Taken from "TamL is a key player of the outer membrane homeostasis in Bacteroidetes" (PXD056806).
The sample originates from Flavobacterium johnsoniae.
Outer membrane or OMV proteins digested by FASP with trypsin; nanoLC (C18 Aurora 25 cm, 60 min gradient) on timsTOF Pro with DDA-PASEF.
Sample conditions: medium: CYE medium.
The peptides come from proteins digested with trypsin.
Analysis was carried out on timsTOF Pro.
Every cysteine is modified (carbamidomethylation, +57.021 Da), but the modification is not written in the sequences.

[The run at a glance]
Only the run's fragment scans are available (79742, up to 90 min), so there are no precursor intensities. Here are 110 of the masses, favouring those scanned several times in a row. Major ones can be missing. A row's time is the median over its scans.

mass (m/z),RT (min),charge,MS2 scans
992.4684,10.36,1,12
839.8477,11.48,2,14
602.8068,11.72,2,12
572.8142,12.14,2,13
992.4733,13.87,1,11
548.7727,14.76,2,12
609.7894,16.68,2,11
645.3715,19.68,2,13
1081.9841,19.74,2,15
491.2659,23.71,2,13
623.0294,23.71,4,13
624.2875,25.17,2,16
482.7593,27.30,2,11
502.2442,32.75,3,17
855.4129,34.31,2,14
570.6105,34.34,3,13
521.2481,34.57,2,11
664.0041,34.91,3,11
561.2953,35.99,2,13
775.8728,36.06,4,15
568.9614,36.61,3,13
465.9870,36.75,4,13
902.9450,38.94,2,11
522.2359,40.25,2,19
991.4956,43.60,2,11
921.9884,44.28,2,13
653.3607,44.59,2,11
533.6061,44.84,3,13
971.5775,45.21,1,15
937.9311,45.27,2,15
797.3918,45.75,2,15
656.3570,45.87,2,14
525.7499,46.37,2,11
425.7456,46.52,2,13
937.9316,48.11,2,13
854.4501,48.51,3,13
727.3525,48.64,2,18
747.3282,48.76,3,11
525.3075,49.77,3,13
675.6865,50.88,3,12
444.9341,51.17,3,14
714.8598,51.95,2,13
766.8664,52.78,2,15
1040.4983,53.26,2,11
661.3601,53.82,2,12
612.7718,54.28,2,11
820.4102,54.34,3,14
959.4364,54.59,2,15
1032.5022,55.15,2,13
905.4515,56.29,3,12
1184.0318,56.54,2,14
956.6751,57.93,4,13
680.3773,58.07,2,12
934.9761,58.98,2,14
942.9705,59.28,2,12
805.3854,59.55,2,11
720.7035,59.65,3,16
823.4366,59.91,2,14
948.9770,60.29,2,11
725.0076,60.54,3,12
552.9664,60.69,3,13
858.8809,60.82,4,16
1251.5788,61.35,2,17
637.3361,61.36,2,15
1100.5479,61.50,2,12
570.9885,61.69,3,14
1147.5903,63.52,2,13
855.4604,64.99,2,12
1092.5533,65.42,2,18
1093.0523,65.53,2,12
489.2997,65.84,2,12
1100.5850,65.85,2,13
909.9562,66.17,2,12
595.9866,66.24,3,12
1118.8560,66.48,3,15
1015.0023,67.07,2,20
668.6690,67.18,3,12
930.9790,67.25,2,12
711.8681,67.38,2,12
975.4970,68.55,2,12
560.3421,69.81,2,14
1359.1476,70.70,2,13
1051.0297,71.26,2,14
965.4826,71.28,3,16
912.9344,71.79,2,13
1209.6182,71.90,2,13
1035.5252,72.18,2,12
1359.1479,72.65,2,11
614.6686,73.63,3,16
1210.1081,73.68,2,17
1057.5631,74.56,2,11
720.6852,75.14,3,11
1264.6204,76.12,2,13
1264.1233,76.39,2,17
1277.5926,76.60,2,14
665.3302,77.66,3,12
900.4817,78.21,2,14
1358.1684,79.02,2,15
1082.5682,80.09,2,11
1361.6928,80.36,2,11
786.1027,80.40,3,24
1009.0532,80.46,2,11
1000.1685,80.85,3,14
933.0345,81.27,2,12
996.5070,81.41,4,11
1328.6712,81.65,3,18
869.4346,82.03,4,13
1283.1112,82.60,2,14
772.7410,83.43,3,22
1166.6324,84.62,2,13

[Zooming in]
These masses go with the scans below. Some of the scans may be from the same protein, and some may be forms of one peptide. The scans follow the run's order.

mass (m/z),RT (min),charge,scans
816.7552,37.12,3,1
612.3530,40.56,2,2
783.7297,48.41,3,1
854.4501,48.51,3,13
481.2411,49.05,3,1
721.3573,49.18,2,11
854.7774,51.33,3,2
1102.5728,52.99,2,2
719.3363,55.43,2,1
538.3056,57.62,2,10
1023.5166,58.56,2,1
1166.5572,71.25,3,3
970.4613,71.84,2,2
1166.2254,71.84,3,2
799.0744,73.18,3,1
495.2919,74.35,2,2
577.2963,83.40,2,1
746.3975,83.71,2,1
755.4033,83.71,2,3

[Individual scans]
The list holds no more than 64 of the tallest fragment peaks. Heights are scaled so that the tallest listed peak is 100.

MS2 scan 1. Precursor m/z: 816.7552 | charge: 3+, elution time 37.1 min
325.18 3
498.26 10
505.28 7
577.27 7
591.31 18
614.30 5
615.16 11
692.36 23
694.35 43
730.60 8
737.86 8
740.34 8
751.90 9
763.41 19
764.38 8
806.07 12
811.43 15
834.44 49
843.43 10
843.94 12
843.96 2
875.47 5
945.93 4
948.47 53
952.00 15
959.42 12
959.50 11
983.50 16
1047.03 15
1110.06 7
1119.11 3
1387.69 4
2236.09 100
Best match: VLSGQYARPTDAQINAATSQTQK, probable
From: TonB-dependent receptor, plug (Fjoh_1490, A5FJU2)
Peak assignments:
591.31  y5+
692.36  y6+
694.35  b13++
763.41  y7+
834.44  y8+
843.43  b16++
843.94  b16++ isotope
875.47  b8+
948.47  y9+
1110.06  y21-NH3++
1387.69  b13+
2236.09  y21+

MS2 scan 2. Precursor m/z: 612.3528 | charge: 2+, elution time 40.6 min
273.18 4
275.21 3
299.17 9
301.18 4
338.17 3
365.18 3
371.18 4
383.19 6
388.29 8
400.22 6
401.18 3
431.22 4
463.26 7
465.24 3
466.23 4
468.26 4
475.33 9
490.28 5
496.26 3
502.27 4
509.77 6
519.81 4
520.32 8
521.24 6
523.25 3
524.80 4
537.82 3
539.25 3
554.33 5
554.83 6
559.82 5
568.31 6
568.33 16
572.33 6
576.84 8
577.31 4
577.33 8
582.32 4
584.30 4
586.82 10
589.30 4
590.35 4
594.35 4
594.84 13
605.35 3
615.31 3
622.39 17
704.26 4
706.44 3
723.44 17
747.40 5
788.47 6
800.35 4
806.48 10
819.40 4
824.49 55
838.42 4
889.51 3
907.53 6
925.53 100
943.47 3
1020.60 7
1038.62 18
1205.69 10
Best match: ANLTTTFSIKK, secure
From: TonB-dependent receptor, plug (Fjoh_1490, A5FJU2)
Peak assignments:
275.21  y2+
299.17  b3+
383.19  b4-NH3+
388.29  y3+
400.22  b4+
475.33  y4+
519.81  y9++
568.33  y10-NH3++
576.84  y10++
584.30  b6-H2O+
622.39  y5+
723.44  y6+
806.48  y7-H2O+
819.40  b8-NH3+
824.49  y7+
907.53  y8-H2O+
925.53  y8+
1020.60  y9-H2O+
1038.62  y9+

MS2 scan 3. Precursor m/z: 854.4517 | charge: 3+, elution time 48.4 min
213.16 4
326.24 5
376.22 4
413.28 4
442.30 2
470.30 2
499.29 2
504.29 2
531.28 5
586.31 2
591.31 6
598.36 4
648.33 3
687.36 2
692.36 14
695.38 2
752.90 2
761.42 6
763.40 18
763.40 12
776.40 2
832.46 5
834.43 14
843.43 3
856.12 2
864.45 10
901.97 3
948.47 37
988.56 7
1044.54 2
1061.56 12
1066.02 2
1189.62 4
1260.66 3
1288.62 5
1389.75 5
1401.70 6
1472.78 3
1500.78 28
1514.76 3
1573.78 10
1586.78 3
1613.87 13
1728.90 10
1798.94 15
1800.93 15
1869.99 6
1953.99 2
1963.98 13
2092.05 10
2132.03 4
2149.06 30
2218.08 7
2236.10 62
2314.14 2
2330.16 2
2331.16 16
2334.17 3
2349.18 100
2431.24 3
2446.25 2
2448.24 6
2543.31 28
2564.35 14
Against scan 1, the neutral mass is about 113.09 Da heavier. The peaks in common include scan 1's y5+, y6+, y7+, y8+, y9+ and y21+. Moved by the same mass: that scan's b8+ to 988.56 (b9+ here), b13+ to 1500.78 (b14+ here).
Best match: IVLSGQYARPTDAQINAATSQTQK, secure
From: TonB-dependent receptor, plug (Fjoh_1490, A5FJU2)
Peak assignments:
213.16  b2+
326.24  b3+
376.22  y3+
413.28  b4+
442.30  a5+
470.30  b5+
531.28  y10++
586.31  y11-H2O++
591.31  y5+
598.36  b6+
692.36  y6+
761.42  b7+
763.40  y7+
832.46  b8+
834.43  y8+
948.47  y9+
988.56  b9+
1044.54  y10-NH3+
1061.56  y10+
1066.02  y20-H2O++
1189.62  y11+
1260.66  y12+
1472.78  a14+
1500.78  b14+
1573.78  y15+
1613.87  b15+
1798.94  b17+
1800.93  y17+
1869.99  b18+
1953.99  b19-NH3+
1963.98  y18+
2092.05  y19+
2132.03  y20-NH3+
2149.06  y20+
2218.08  y21-H2O+
2236.10  y21+
2331.16  y22-H2O+
2349.18  y22+
2431.24  y23-NH3+
2448.24  y23+

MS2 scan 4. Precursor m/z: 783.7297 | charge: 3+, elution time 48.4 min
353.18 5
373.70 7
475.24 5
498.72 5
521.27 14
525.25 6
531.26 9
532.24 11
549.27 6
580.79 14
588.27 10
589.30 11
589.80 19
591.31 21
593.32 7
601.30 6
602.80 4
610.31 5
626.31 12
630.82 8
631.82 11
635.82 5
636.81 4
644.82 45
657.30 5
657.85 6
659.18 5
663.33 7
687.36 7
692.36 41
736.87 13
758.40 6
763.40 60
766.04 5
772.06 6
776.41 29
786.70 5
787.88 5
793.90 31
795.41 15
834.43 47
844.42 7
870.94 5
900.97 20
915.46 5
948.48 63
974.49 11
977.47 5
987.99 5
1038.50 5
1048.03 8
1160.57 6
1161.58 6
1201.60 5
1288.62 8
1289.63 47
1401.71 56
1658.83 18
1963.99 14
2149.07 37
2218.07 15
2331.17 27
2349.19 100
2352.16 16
Against scan 1, the neutral mass is about 99.08 Da lighter. The peaks in common include scan 1's y5+, y6+, y7+, y8+ and y9+. Shifted by that mass, divided by the ion's charge: that scan's b8+ to 776.41 (b7+ here), b13+ to 1288.62 (b12+ here), b13++ to 644.82 (b12++ here), b16++ to 793.90 (b15++ here).
Best match: LSGQYARPTDAQINAATSQTQK, secure
From: TonB-dependent receptor, plug (Fjoh_1490, A5FJU2)
Peak assignments:
521.27  a5+
532.24  b5-NH3+
549.27  b5+
580.79  b11++
591.31  y5+
626.31  int PTDAQI
635.82  b12-H2O++
644.82  b12++
692.36  y6+
758.40  b7-H2O+
763.40  y7+
776.41  b7+
793.90  b15++
834.43  y8+
870.94  b17-H2O++
900.97  y17++
948.48  y9+
1160.57  b11+
1161.58  b11+ isotope
1288.62  b12+
1401.71  b13+
1963.99  y18+
2149.07  y20+
2218.07  y21-H2O+
2349.19  precursor+

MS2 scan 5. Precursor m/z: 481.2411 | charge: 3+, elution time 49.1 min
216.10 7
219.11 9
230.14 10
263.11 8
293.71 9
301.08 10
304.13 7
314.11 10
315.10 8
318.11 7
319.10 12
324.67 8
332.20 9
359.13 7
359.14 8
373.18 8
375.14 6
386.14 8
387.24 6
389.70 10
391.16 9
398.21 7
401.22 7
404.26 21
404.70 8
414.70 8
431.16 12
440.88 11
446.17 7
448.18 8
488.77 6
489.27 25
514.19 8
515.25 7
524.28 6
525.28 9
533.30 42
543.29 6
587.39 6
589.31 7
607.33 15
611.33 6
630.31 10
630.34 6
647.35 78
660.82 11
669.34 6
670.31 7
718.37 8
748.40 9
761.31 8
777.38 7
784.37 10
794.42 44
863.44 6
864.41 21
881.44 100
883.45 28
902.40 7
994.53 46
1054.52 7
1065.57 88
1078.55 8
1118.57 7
Best match: NDFALSFNETKR, secure
From: TonB-dependent receptor, plug (Fjoh_1490, A5FJU2)
Peak assignments:
219.11  int FA
332.20  int FAL
359.13  b3-H2O+
387.24  y3-NH3+
391.16  int FNE
404.26  y3+
431.16  b4-NH3+
448.18  b4+
488.77  y8-H2O++
524.28  y9-H2O++
533.30  y4+
630.31  y5-NH3+
647.35  y5+
777.38  y6-NH3+
794.42  y6+
863.44  y7-H2O+
864.41  y7-NH3+
881.44  y7+
994.53  y8+
1065.57  y9+

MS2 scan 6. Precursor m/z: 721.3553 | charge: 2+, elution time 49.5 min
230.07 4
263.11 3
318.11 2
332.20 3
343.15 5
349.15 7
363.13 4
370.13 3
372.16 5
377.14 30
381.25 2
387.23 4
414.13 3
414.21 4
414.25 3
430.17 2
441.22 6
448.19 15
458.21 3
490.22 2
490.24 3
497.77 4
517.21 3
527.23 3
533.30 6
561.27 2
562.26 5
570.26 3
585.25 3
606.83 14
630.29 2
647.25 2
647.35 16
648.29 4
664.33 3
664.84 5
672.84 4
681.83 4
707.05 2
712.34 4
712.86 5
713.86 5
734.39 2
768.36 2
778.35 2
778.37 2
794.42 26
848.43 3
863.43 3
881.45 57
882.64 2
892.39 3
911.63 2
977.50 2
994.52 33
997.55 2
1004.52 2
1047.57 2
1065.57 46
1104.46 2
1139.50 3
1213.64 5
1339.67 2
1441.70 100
Same neutral mass as scan 5, at another charge and at about the same time. The peaks in common include scan 5's b4+, y4+, y5+, y6+, y7+, y8+ and y9+.
Best match: NDFALSFNETKR, secure
From: TonB-dependent receptor, plug (Fjoh_1490, A5FJU2)
Peak assignments:
230.07  b2+
332.20  int FAL
349.15  a3+
377.14  b3+
387.23  y3-NH3+
430.17  b4-H2O+
441.22  y7++
448.19  b4+
497.77  y8++
533.30  y4+
561.27  b5+
606.83  y10++
630.29  b6-H2O+
647.35  y5+
648.29  b6+
664.33  y11++
712.34  precursor-H2O++
712.86  precursor-NH3++
778.35  b7-NH3+
794.42  y6+
863.43  y7-H2O+
881.45  y7+
892.39  b8-NH3+
977.50  y8-NH3+
994.52  y8+
1047.57  y9-H2O+
1065.57  y9+
1139.50  b10+
1441.70  precursor+

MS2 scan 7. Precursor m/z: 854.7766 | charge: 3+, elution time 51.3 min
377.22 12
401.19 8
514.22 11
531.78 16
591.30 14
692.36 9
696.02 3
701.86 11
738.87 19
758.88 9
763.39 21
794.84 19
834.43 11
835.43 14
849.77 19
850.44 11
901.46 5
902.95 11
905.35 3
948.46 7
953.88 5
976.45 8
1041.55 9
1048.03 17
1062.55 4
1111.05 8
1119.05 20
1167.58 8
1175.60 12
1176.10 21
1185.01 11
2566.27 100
Best match: IVLSGQYARPTDAQIN(+0.98)AATSQTQK, uncertain
From: TonB-dependent receptor, plug (Fjoh_1490, A5FJU2), if the peptide is right
Peak assignments:
531.78  y10++
591.30  y5+
692.36  y6+
763.39  y7+
834.43  y8+
901.46  y17++
1062.55  y10+
1119.05  y21++
1175.60  y22++
1176.10  y22++ isotope

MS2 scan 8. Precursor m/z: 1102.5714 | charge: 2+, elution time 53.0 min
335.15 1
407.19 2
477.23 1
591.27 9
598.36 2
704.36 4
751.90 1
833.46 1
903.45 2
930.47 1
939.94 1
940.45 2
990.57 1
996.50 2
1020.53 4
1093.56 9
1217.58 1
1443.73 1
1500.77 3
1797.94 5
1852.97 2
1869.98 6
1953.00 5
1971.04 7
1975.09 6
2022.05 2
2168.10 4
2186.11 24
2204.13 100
Compared with scan 3, this peptide measures about 357.21 Da lighter. Shared peaks include that scan's b6+, b14+ and b18+. Shifted by that mass: that scan's y6+ to 335.15 (y3+ here), y8+ to 477.23 (y5+ here), y9+ to 591.27 (y6+ here), y10+ to 704.36 (y7+ here), y12+ to 903.45 (y9+ here).
Best match: IVLSGQYARPTDAQINAATSQ, secure
From: TonB-dependent receptor, plug (Fjoh_1490, A5FJU2)
Peak assignments:
335.15  y3+
477.23  y5+
591.27  y6+
598.36  b6+
704.36  y7+
903.45  y9+
939.94  y18++
940.45  y18++ isotope
996.50  y19++
1020.53  b20-H2O++
1093.56  precursor-H2O++
1443.73  y14+
1500.77  b14+
1852.97  b18-NH3+
1869.98  b18+
1953.00  b19-H2O+
1971.04  b19+
2204.13  precursor+

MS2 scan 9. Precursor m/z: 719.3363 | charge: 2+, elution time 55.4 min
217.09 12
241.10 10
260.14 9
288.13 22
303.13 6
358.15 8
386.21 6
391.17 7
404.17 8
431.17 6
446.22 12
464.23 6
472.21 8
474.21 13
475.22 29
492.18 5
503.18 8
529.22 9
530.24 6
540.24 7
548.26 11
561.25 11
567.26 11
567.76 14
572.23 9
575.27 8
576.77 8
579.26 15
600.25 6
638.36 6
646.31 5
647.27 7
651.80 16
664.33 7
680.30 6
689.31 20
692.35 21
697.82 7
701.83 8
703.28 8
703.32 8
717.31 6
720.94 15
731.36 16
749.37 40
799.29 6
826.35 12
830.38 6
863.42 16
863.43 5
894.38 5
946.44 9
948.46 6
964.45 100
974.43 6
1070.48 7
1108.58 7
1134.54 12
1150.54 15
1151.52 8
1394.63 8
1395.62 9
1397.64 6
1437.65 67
Best match: AS(-18.01)FWTNGIDSETK, probable
From: TonB-dependent receptor, plug (Fjoh_1490, A5FJU2)
Peak assignments:
260.14  a3+
288.13  b3+
386.21  int TNGI
446.22  y4-H2O+
464.23  y4+
474.21  b4+
561.25  y5-H2O+
567.26  y10-NH3++
567.76  y10-NH3++ isotope
575.27  b5+
579.26  y5+
689.31  b6+
692.35  y6+
731.36  y7-H2O+
749.37  y7+
863.42  y8+
946.44  y9-H2O+
964.45  y9+
974.43  b9+
1150.54  y10+

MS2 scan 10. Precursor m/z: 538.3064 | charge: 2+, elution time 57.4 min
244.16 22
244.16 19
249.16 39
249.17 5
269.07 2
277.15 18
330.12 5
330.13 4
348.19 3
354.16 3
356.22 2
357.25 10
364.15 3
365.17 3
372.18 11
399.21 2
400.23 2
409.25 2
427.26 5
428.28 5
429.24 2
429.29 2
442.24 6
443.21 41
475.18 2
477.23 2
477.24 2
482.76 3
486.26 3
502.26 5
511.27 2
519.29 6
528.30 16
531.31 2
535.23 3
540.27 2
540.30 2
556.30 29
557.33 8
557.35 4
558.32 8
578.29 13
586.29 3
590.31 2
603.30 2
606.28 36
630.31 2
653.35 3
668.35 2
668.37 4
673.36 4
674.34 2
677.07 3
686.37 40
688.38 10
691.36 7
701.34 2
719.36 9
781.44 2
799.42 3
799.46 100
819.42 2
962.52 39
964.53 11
Best match: IYLEEAIPK, secure
From: TonB-dependent receptor, plug (Fjoh_1490, A5FJU2)
Peak assignments:
244.16  y2+
249.16  a2+
357.25  y3+
372.18  int LEE
400.23  y7++
428.28  y4+
443.21  int LEEA
519.29  b4+
540.30  y5-NH3+
557.33  y5+
630.31  b5-H2O+
668.37  y6-H2O+
686.37  y6+
701.34  b6-H2O+
719.36  b6+
781.44  y7-H2O+
799.46  y7+
962.52  y8+

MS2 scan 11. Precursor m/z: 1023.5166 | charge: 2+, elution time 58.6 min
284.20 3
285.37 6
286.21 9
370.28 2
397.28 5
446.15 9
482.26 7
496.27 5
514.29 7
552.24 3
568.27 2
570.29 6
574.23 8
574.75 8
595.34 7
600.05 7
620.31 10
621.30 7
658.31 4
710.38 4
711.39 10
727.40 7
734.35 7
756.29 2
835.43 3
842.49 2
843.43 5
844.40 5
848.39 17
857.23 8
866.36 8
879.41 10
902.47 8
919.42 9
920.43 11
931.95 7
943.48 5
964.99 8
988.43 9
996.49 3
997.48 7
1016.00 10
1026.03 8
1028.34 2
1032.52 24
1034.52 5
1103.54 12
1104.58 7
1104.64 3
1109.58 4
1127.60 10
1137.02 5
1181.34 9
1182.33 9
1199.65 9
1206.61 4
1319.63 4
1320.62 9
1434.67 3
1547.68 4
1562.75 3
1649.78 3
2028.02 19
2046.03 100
Best match: AIVISENDTALANNDMVQK, secure
From: Candidate alpha-glycosidase Glycoside hydrolase family 97 (Fjoh_4959, A5FA11)
Peak assignments:
284.20  b3+
397.28  b4+
446.15  int SEND
595.34  b6-H2O+
620.31  y5+
710.38  b7-NH3+
727.40  b7+
734.35  y6+
848.39  y7+
919.42  y8+
920.43  y8+ isotope
943.48  b9+
996.49  b10-H2O+
997.48  b10-NH3+
1032.52  y9+
1103.54  y10+
1109.58  b11-H2O+
1127.60  b11+
1319.63  y12+
2046.03  precursor+

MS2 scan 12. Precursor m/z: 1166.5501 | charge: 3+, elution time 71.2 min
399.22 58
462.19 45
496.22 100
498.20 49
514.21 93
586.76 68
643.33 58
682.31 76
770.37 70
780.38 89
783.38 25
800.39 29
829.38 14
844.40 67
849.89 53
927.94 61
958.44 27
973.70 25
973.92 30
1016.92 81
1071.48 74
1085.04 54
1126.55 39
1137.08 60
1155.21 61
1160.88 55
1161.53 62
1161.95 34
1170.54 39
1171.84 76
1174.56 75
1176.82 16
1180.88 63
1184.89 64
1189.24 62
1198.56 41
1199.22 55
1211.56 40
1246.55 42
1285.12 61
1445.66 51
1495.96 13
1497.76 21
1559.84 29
Best match: NNPSTPAFTNTTPTLSPAPSTDLTNAN(+0.98)QFAYSR, outside chance; NNPSTPAFTNTTPTLSPAPSTDLTN(+0.98)ANQFAYSR, outside chance; NNPSTPAFTNTTPTLSPAPSTDLTNANQ(+0.98)FAYSR, outside chance; NNPSTPAFTNTTPTLSPAPSTDLTNANQFAYSR(+0.98), outside chance
From: TonB-dependent receptor, plug (Fjoh_1490, A5FJU2), if the peptide is right
Peak assignments (first sequence):
399.22  int PTLS
496.22  b5-H2O+
514.21  b5+
586.76  y10++
643.33  y5+
682.31  b7+
829.38  b8+
1071.48  y9+
1126.55  y21++
1160.88  precursor-NH3+++
1246.55  b12+

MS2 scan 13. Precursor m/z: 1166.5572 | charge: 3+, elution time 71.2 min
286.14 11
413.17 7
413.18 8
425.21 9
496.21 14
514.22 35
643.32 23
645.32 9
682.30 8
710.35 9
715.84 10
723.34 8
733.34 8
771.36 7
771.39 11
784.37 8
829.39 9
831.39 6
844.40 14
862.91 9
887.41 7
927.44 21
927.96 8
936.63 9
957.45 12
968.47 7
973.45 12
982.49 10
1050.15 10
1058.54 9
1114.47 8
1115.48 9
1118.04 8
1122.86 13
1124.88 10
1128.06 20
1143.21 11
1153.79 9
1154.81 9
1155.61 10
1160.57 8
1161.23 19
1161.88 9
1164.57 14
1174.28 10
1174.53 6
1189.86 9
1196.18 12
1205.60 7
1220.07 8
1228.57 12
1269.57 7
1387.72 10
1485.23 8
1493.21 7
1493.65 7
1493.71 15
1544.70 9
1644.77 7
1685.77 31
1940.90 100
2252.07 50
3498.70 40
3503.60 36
Best match: NNPSTPAFTNTTPTLSPAPSTDLTNAN(+0.98)QFAYSR, favoured; NNPSTPAFTNTTPTLSPAPSTDLTNANQ(+0.98)FAYSR, outside chance; NNPSTPAFTNTTPTLSPAPSTDLTN(+0.98)ANQFAYSR, outside chance
From: TonB-dependent receptor, plug (Fjoh_1490, A5FJU2)
Peak assignments (first sequence):
286.14  int PST
413.18  b4+
425.21  y3+
496.21  b5-H2O+
514.22  b5+
643.32  y5+
771.39  y6+
829.39  b8+
927.44  y17++
957.45  y8+
1118.04  y21-NH3++
1160.57  precursor-H2O+++
1228.57  b12-H2O+
1644.77  b16+
1685.77  y15+
1940.90  y18+
2252.07  y21+

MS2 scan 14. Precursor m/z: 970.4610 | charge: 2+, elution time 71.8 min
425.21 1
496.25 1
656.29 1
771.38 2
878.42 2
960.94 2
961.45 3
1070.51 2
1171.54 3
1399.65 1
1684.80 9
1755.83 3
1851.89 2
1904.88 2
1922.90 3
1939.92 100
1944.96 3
Best match: SPAPSTDLTNANQFAYSR, secure
From: TonB-dependent receptor, plug (Fjoh_1490, A5FJU2)
Peak assignments:
425.21  y3+
496.25  y4+
656.29  b7+
771.38  y6+
878.42  y16++
961.45  precursor-H2O++
1070.51  y9+
1171.54  y10+
1399.65  y12+
1684.80  y15+
1755.83  y16+
1939.92  precursor+

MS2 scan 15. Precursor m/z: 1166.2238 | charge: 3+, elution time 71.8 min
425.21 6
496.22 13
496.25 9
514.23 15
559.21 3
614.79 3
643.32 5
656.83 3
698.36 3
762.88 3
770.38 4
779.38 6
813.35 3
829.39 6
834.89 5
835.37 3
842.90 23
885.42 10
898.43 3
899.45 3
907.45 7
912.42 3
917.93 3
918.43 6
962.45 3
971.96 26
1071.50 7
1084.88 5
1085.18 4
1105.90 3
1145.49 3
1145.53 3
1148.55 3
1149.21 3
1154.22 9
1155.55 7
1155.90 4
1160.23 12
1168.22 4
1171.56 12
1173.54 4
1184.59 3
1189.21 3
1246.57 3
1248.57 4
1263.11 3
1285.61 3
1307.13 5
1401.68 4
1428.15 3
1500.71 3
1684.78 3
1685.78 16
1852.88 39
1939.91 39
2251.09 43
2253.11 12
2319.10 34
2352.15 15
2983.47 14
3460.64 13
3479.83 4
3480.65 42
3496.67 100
Relative to scan 14, the neutral mass is about 1556.74 Da heavier. Shared peaks include scan 14's y3+, y4+, y10+ and y15+.
Best match: NNPSTPAFTNTTPTLSPAPSTDLTNANQFAYSR, probable
From: TonB-dependent receptor, plug (Fjoh_1490, A5FJU2)
Peak assignments:
425.21  y3+
496.22  b5-H2O+
496.25  y4+
514.23  b5+
643.32  y5+
829.39  b8+
842.90  y15++
885.42  y7+
912.42  b9-H2O+
917.93  y17-H2O++
918.43  y17-NH3++
1145.53  b11+
1160.23  precursor-H2O+++
1171.56  y10+
1246.57  b12+
1500.71  y13+
1684.78  y15+
1852.88  y17+
1939.91  y18+
2251.09  y21+
2352.15  y22+
2983.47  y28+
3496.67  precursor+

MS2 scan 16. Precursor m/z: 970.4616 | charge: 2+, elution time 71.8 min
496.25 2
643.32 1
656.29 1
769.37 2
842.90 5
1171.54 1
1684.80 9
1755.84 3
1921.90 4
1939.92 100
Same precursor as scan 14 and at about the same time. The peaks in common include that scan's b7+, y4+, y10+, y15+ and y16+.
Best match: SPAPSTDLTNANQFAYSR, probable
From: TonB-dependent receptor, plug (Fjoh_1490, A5FJU2)
Peak assignments:
496.25  y4+
643.32  y5+
656.29  b7+
769.37  b8+
842.90  y15++
1171.54  y10+
1684.80  y15+
1755.84  y16+
1939.92  precursor+

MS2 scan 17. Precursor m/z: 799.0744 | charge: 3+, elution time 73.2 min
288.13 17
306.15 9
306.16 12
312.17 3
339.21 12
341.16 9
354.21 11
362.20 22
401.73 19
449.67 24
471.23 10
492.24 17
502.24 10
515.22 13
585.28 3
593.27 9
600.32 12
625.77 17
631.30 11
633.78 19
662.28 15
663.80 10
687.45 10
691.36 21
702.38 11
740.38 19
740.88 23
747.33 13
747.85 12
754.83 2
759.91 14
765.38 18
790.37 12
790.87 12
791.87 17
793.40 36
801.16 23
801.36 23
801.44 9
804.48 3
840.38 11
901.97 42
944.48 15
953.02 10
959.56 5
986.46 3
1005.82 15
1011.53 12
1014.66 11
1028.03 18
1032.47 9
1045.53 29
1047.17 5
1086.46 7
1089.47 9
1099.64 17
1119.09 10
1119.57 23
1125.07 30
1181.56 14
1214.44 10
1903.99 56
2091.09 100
Best match: ASFWTNGIDSETKGVDLVISQK, secure
From: TonB-dependent receptor, plug (Fjoh_1490, A5FJU2)
Peak assignments:
288.13  b3-H2O+
306.15  b3+
362.20  y3+
401.73  y7++
593.27  b5+
687.45  y6+
702.38  y13++
747.85  b14++
759.91  y14++
793.40  precursor-NH3+++
901.97  y17++
1045.53  y19++
1119.09  y20++
1125.07  b21++
1903.99  y18+

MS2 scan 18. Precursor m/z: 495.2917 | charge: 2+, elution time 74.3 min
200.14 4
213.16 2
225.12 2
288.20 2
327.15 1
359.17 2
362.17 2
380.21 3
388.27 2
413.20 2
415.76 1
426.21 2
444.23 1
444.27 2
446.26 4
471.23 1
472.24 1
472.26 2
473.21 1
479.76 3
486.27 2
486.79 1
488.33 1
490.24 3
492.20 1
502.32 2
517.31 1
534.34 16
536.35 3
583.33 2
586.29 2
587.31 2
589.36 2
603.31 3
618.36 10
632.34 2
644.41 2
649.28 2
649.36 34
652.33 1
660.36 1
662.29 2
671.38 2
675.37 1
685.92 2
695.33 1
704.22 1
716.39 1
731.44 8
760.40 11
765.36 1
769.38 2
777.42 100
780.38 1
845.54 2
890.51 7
Best match: VIQDFVIR, secure
From: TonB-dependent receptor, plug (Fjoh_1490, A5FJU2)
Peak assignments:
213.16  b2+
288.20  y2+
380.21  y6-H2O++
517.31  y4-NH3+
534.34  y4+
586.29  b5-NH3+
603.31  b5+
632.34  y5-NH3+
649.36  y5+
760.40  y6-NH3+
777.42  y6+
890.51  y7+

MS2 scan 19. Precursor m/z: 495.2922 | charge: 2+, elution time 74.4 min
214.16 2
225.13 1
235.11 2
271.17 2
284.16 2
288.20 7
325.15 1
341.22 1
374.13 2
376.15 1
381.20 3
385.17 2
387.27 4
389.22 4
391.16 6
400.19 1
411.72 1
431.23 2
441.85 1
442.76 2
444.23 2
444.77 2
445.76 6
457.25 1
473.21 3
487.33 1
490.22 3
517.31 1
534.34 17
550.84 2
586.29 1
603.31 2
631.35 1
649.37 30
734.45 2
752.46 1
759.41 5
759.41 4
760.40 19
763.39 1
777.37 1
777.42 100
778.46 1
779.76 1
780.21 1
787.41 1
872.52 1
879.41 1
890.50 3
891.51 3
Same precursor as scan 18 and at about the same time. Shared peaks include that scan's b5+, y2+, y4+, y5+, y6+ and y7+.
Best match: VIQDFVIR, secure
From: TonB-dependent receptor, plug (Fjoh_1490, A5FJU2)
Peak assignments:
288.20  y2+
341.22  b3+
387.27  y3+
389.22  y6++
391.16  int QDF
445.76  y7++
517.31  y4-NH3+
534.34  y4+
586.29  b5-NH3+
603.31  b5+
631.35  y5-H2O+
649.37  y5+
759.41  y6-H2O+
760.40  y6-NH3+
777.42  y6+
890.50  y7+
891.51  y7+ isotope

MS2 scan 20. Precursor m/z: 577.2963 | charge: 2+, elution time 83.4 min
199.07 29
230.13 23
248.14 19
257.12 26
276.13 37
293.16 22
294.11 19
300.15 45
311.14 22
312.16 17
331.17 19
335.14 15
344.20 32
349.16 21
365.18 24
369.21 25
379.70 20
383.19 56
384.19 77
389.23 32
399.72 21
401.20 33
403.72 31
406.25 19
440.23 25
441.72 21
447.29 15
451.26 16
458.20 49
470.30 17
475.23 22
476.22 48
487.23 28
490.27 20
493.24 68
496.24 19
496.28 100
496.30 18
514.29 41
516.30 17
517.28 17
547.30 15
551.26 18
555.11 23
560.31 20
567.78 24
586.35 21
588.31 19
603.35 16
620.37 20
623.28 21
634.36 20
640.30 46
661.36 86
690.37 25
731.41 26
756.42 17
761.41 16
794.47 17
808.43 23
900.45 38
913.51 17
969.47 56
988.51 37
Best match: DALTLFQQAF, secure
From: TonB-dependent receptor, plug (Fjoh_1490, A5FJU2)
Peak assignments:
300.15  b3+
365.18  y3+
383.19  b4-H2O+
401.20  b4+
476.22  y4-NH3+
490.27  int TLFQ
493.24  y4+
496.28  b5-H2O+
514.29  b5+
623.28  y5-NH3+
640.30  y5+
661.36  b6+
900.45  b8-NH3+
988.51  b9+

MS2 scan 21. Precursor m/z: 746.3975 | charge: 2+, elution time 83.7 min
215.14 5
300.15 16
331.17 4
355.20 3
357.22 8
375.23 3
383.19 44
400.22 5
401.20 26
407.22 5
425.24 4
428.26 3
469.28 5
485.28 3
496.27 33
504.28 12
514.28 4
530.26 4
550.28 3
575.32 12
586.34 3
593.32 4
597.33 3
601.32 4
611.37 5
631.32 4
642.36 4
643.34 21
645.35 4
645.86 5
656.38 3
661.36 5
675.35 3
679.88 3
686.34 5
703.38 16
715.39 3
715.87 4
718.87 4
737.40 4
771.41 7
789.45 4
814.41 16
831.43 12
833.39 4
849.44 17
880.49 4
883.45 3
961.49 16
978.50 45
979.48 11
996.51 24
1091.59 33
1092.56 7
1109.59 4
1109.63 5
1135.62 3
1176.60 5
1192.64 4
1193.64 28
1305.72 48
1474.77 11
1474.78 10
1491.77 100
Best match: none found

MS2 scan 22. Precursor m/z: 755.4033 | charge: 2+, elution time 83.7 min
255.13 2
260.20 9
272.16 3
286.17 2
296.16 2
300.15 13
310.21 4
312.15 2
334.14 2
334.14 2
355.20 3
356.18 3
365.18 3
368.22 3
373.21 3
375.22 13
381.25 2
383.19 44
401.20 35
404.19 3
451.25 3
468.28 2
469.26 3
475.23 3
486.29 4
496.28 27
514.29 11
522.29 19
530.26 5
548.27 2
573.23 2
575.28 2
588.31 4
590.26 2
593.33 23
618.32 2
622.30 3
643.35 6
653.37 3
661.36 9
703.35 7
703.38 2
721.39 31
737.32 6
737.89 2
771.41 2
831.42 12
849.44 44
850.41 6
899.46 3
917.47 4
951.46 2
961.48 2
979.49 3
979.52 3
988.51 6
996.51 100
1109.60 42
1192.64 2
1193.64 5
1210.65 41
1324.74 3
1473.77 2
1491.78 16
Relative to scan 20, the neutral mass is about 356.21 Da heavier. The peaks in common include that scan's b3+, b4+, b5+, b6+ and b9+. Shifted by that mass: scan 20's y3+ to 721.39 (y6+ here), y4+ to 849.44 (y7+ here), y5+ to 996.51 (y8+ here).
Best match: DALTLFQQAFDLK, secure
From: TonB-dependent receptor, plug (Fjoh_1490, A5FJU2)
Peak assignments:
260.20  y2+
272.16  a3+
300.15  b3+
334.14  int AFD
373.21  a4+
375.22  y3+
383.19  b4-H2O+
401.20  b4+
404.19  int FQQ
475.23  int FQQA
486.29  a5+
496.28  b5-H2O+
514.29  b5+
522.29  y4+
593.33  y5+
643.35  b6-H2O+
653.37  y11-H2O++
661.36  b6+
703.38  y6-H2O+
721.39  y6+
771.41  b7-H2O+
849.44  y7+
899.46  b8-H2O+
917.47  b8+
979.49  y8-NH3+
988.51  b9+
996.51  y8+
1109.60  y9+
1192.64  y10-H2O+
1210.65  y10+

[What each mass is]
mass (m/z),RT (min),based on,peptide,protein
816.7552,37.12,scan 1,VLSGQYARPTDAQINAATSQTQK,"TonB-dependent receptor, plug (A5FJU2)"
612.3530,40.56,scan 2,ANLTTTFSIKK,"TonB-dependent receptor, plug (A5FJU2)"
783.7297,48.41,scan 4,LSGQYARPTDAQINAATSQTQK,"TonB-dependent receptor, plug (A5FJU2)"
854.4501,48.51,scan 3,IVLSGQYARPTDAQINAATSQTQK,"TonB-dependent receptor, plug (A5FJU2)"
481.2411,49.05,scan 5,NDFALSFNETKR,"TonB-dependent receptor, plug (A5FJU2)"
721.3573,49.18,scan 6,NDFALSFNETKR,"TonB-dependent receptor, plug (A5FJU2)"
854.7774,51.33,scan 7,IVLSGQYARPTDAQIN(+0.98)AATSQTQK (only a guess),"TonB-dependent receptor, plug (A5FJU2), if the peptide is right"
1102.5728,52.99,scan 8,IVLSGQYARPTDAQINAATSQ,"TonB-dependent receptor, plug (A5FJU2)"
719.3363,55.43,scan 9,AS(-18.01)FWTNGIDSETK,"TonB-dependent receptor, plug (A5FJU2)"
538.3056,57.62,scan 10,IYLEEAIPK,"TonB-dependent receptor, plug (A5FJU2)"
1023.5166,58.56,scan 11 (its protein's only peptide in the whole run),AIVISENDTALANNDMVQK,Candidate alpha-glycosidase Glycoside hydrolase family 97 (A5FA11) (rests on one peptide)
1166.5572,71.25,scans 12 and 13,NNPSTPAFTNTTPTLSPAPSTDLTNAN(+0.98)QFAYSR (site uncertain),"TonB-dependent receptor, plug (A5FJU2)"
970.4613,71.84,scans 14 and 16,SPAPSTDLTNANQFAYSR,"TonB-dependent receptor, plug (A5FJU2)"
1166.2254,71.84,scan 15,NNPSTPAFTNTTPTLSPAPSTDLTNANQFAYSR,"TonB-dependent receptor, plug (A5FJU2)"
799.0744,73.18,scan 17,ASFWTNGIDSETKGVDLVISQK,"TonB-dependent receptor, plug (A5FJU2)"
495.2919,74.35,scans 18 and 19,VIQDFVIR,"TonB-dependent receptor, plug (A5FJU2)"
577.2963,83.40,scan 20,DALTLFQQAF,"TonB-dependent receptor, plug (A5FJU2)"
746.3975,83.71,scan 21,no label,-
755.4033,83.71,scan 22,DALTLFQQAFDLK,"TonB-dependent receptor, plug (A5FJU2)"

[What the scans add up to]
- Scans 1, 2, 3, 4, 5, 6, 8, 9, 10, 13, 14, 15, 16, 17, 18, 19, 20 and 22: 14 peptides of TonB-dependent receptor, plug (Fjoh_1490, A5FJU2). These scans cover residues 692-728, 733-754, 757-776, 805-813, 816-826 and 896-928 of its 948 residues. Scans 7 and 12 may belong here too.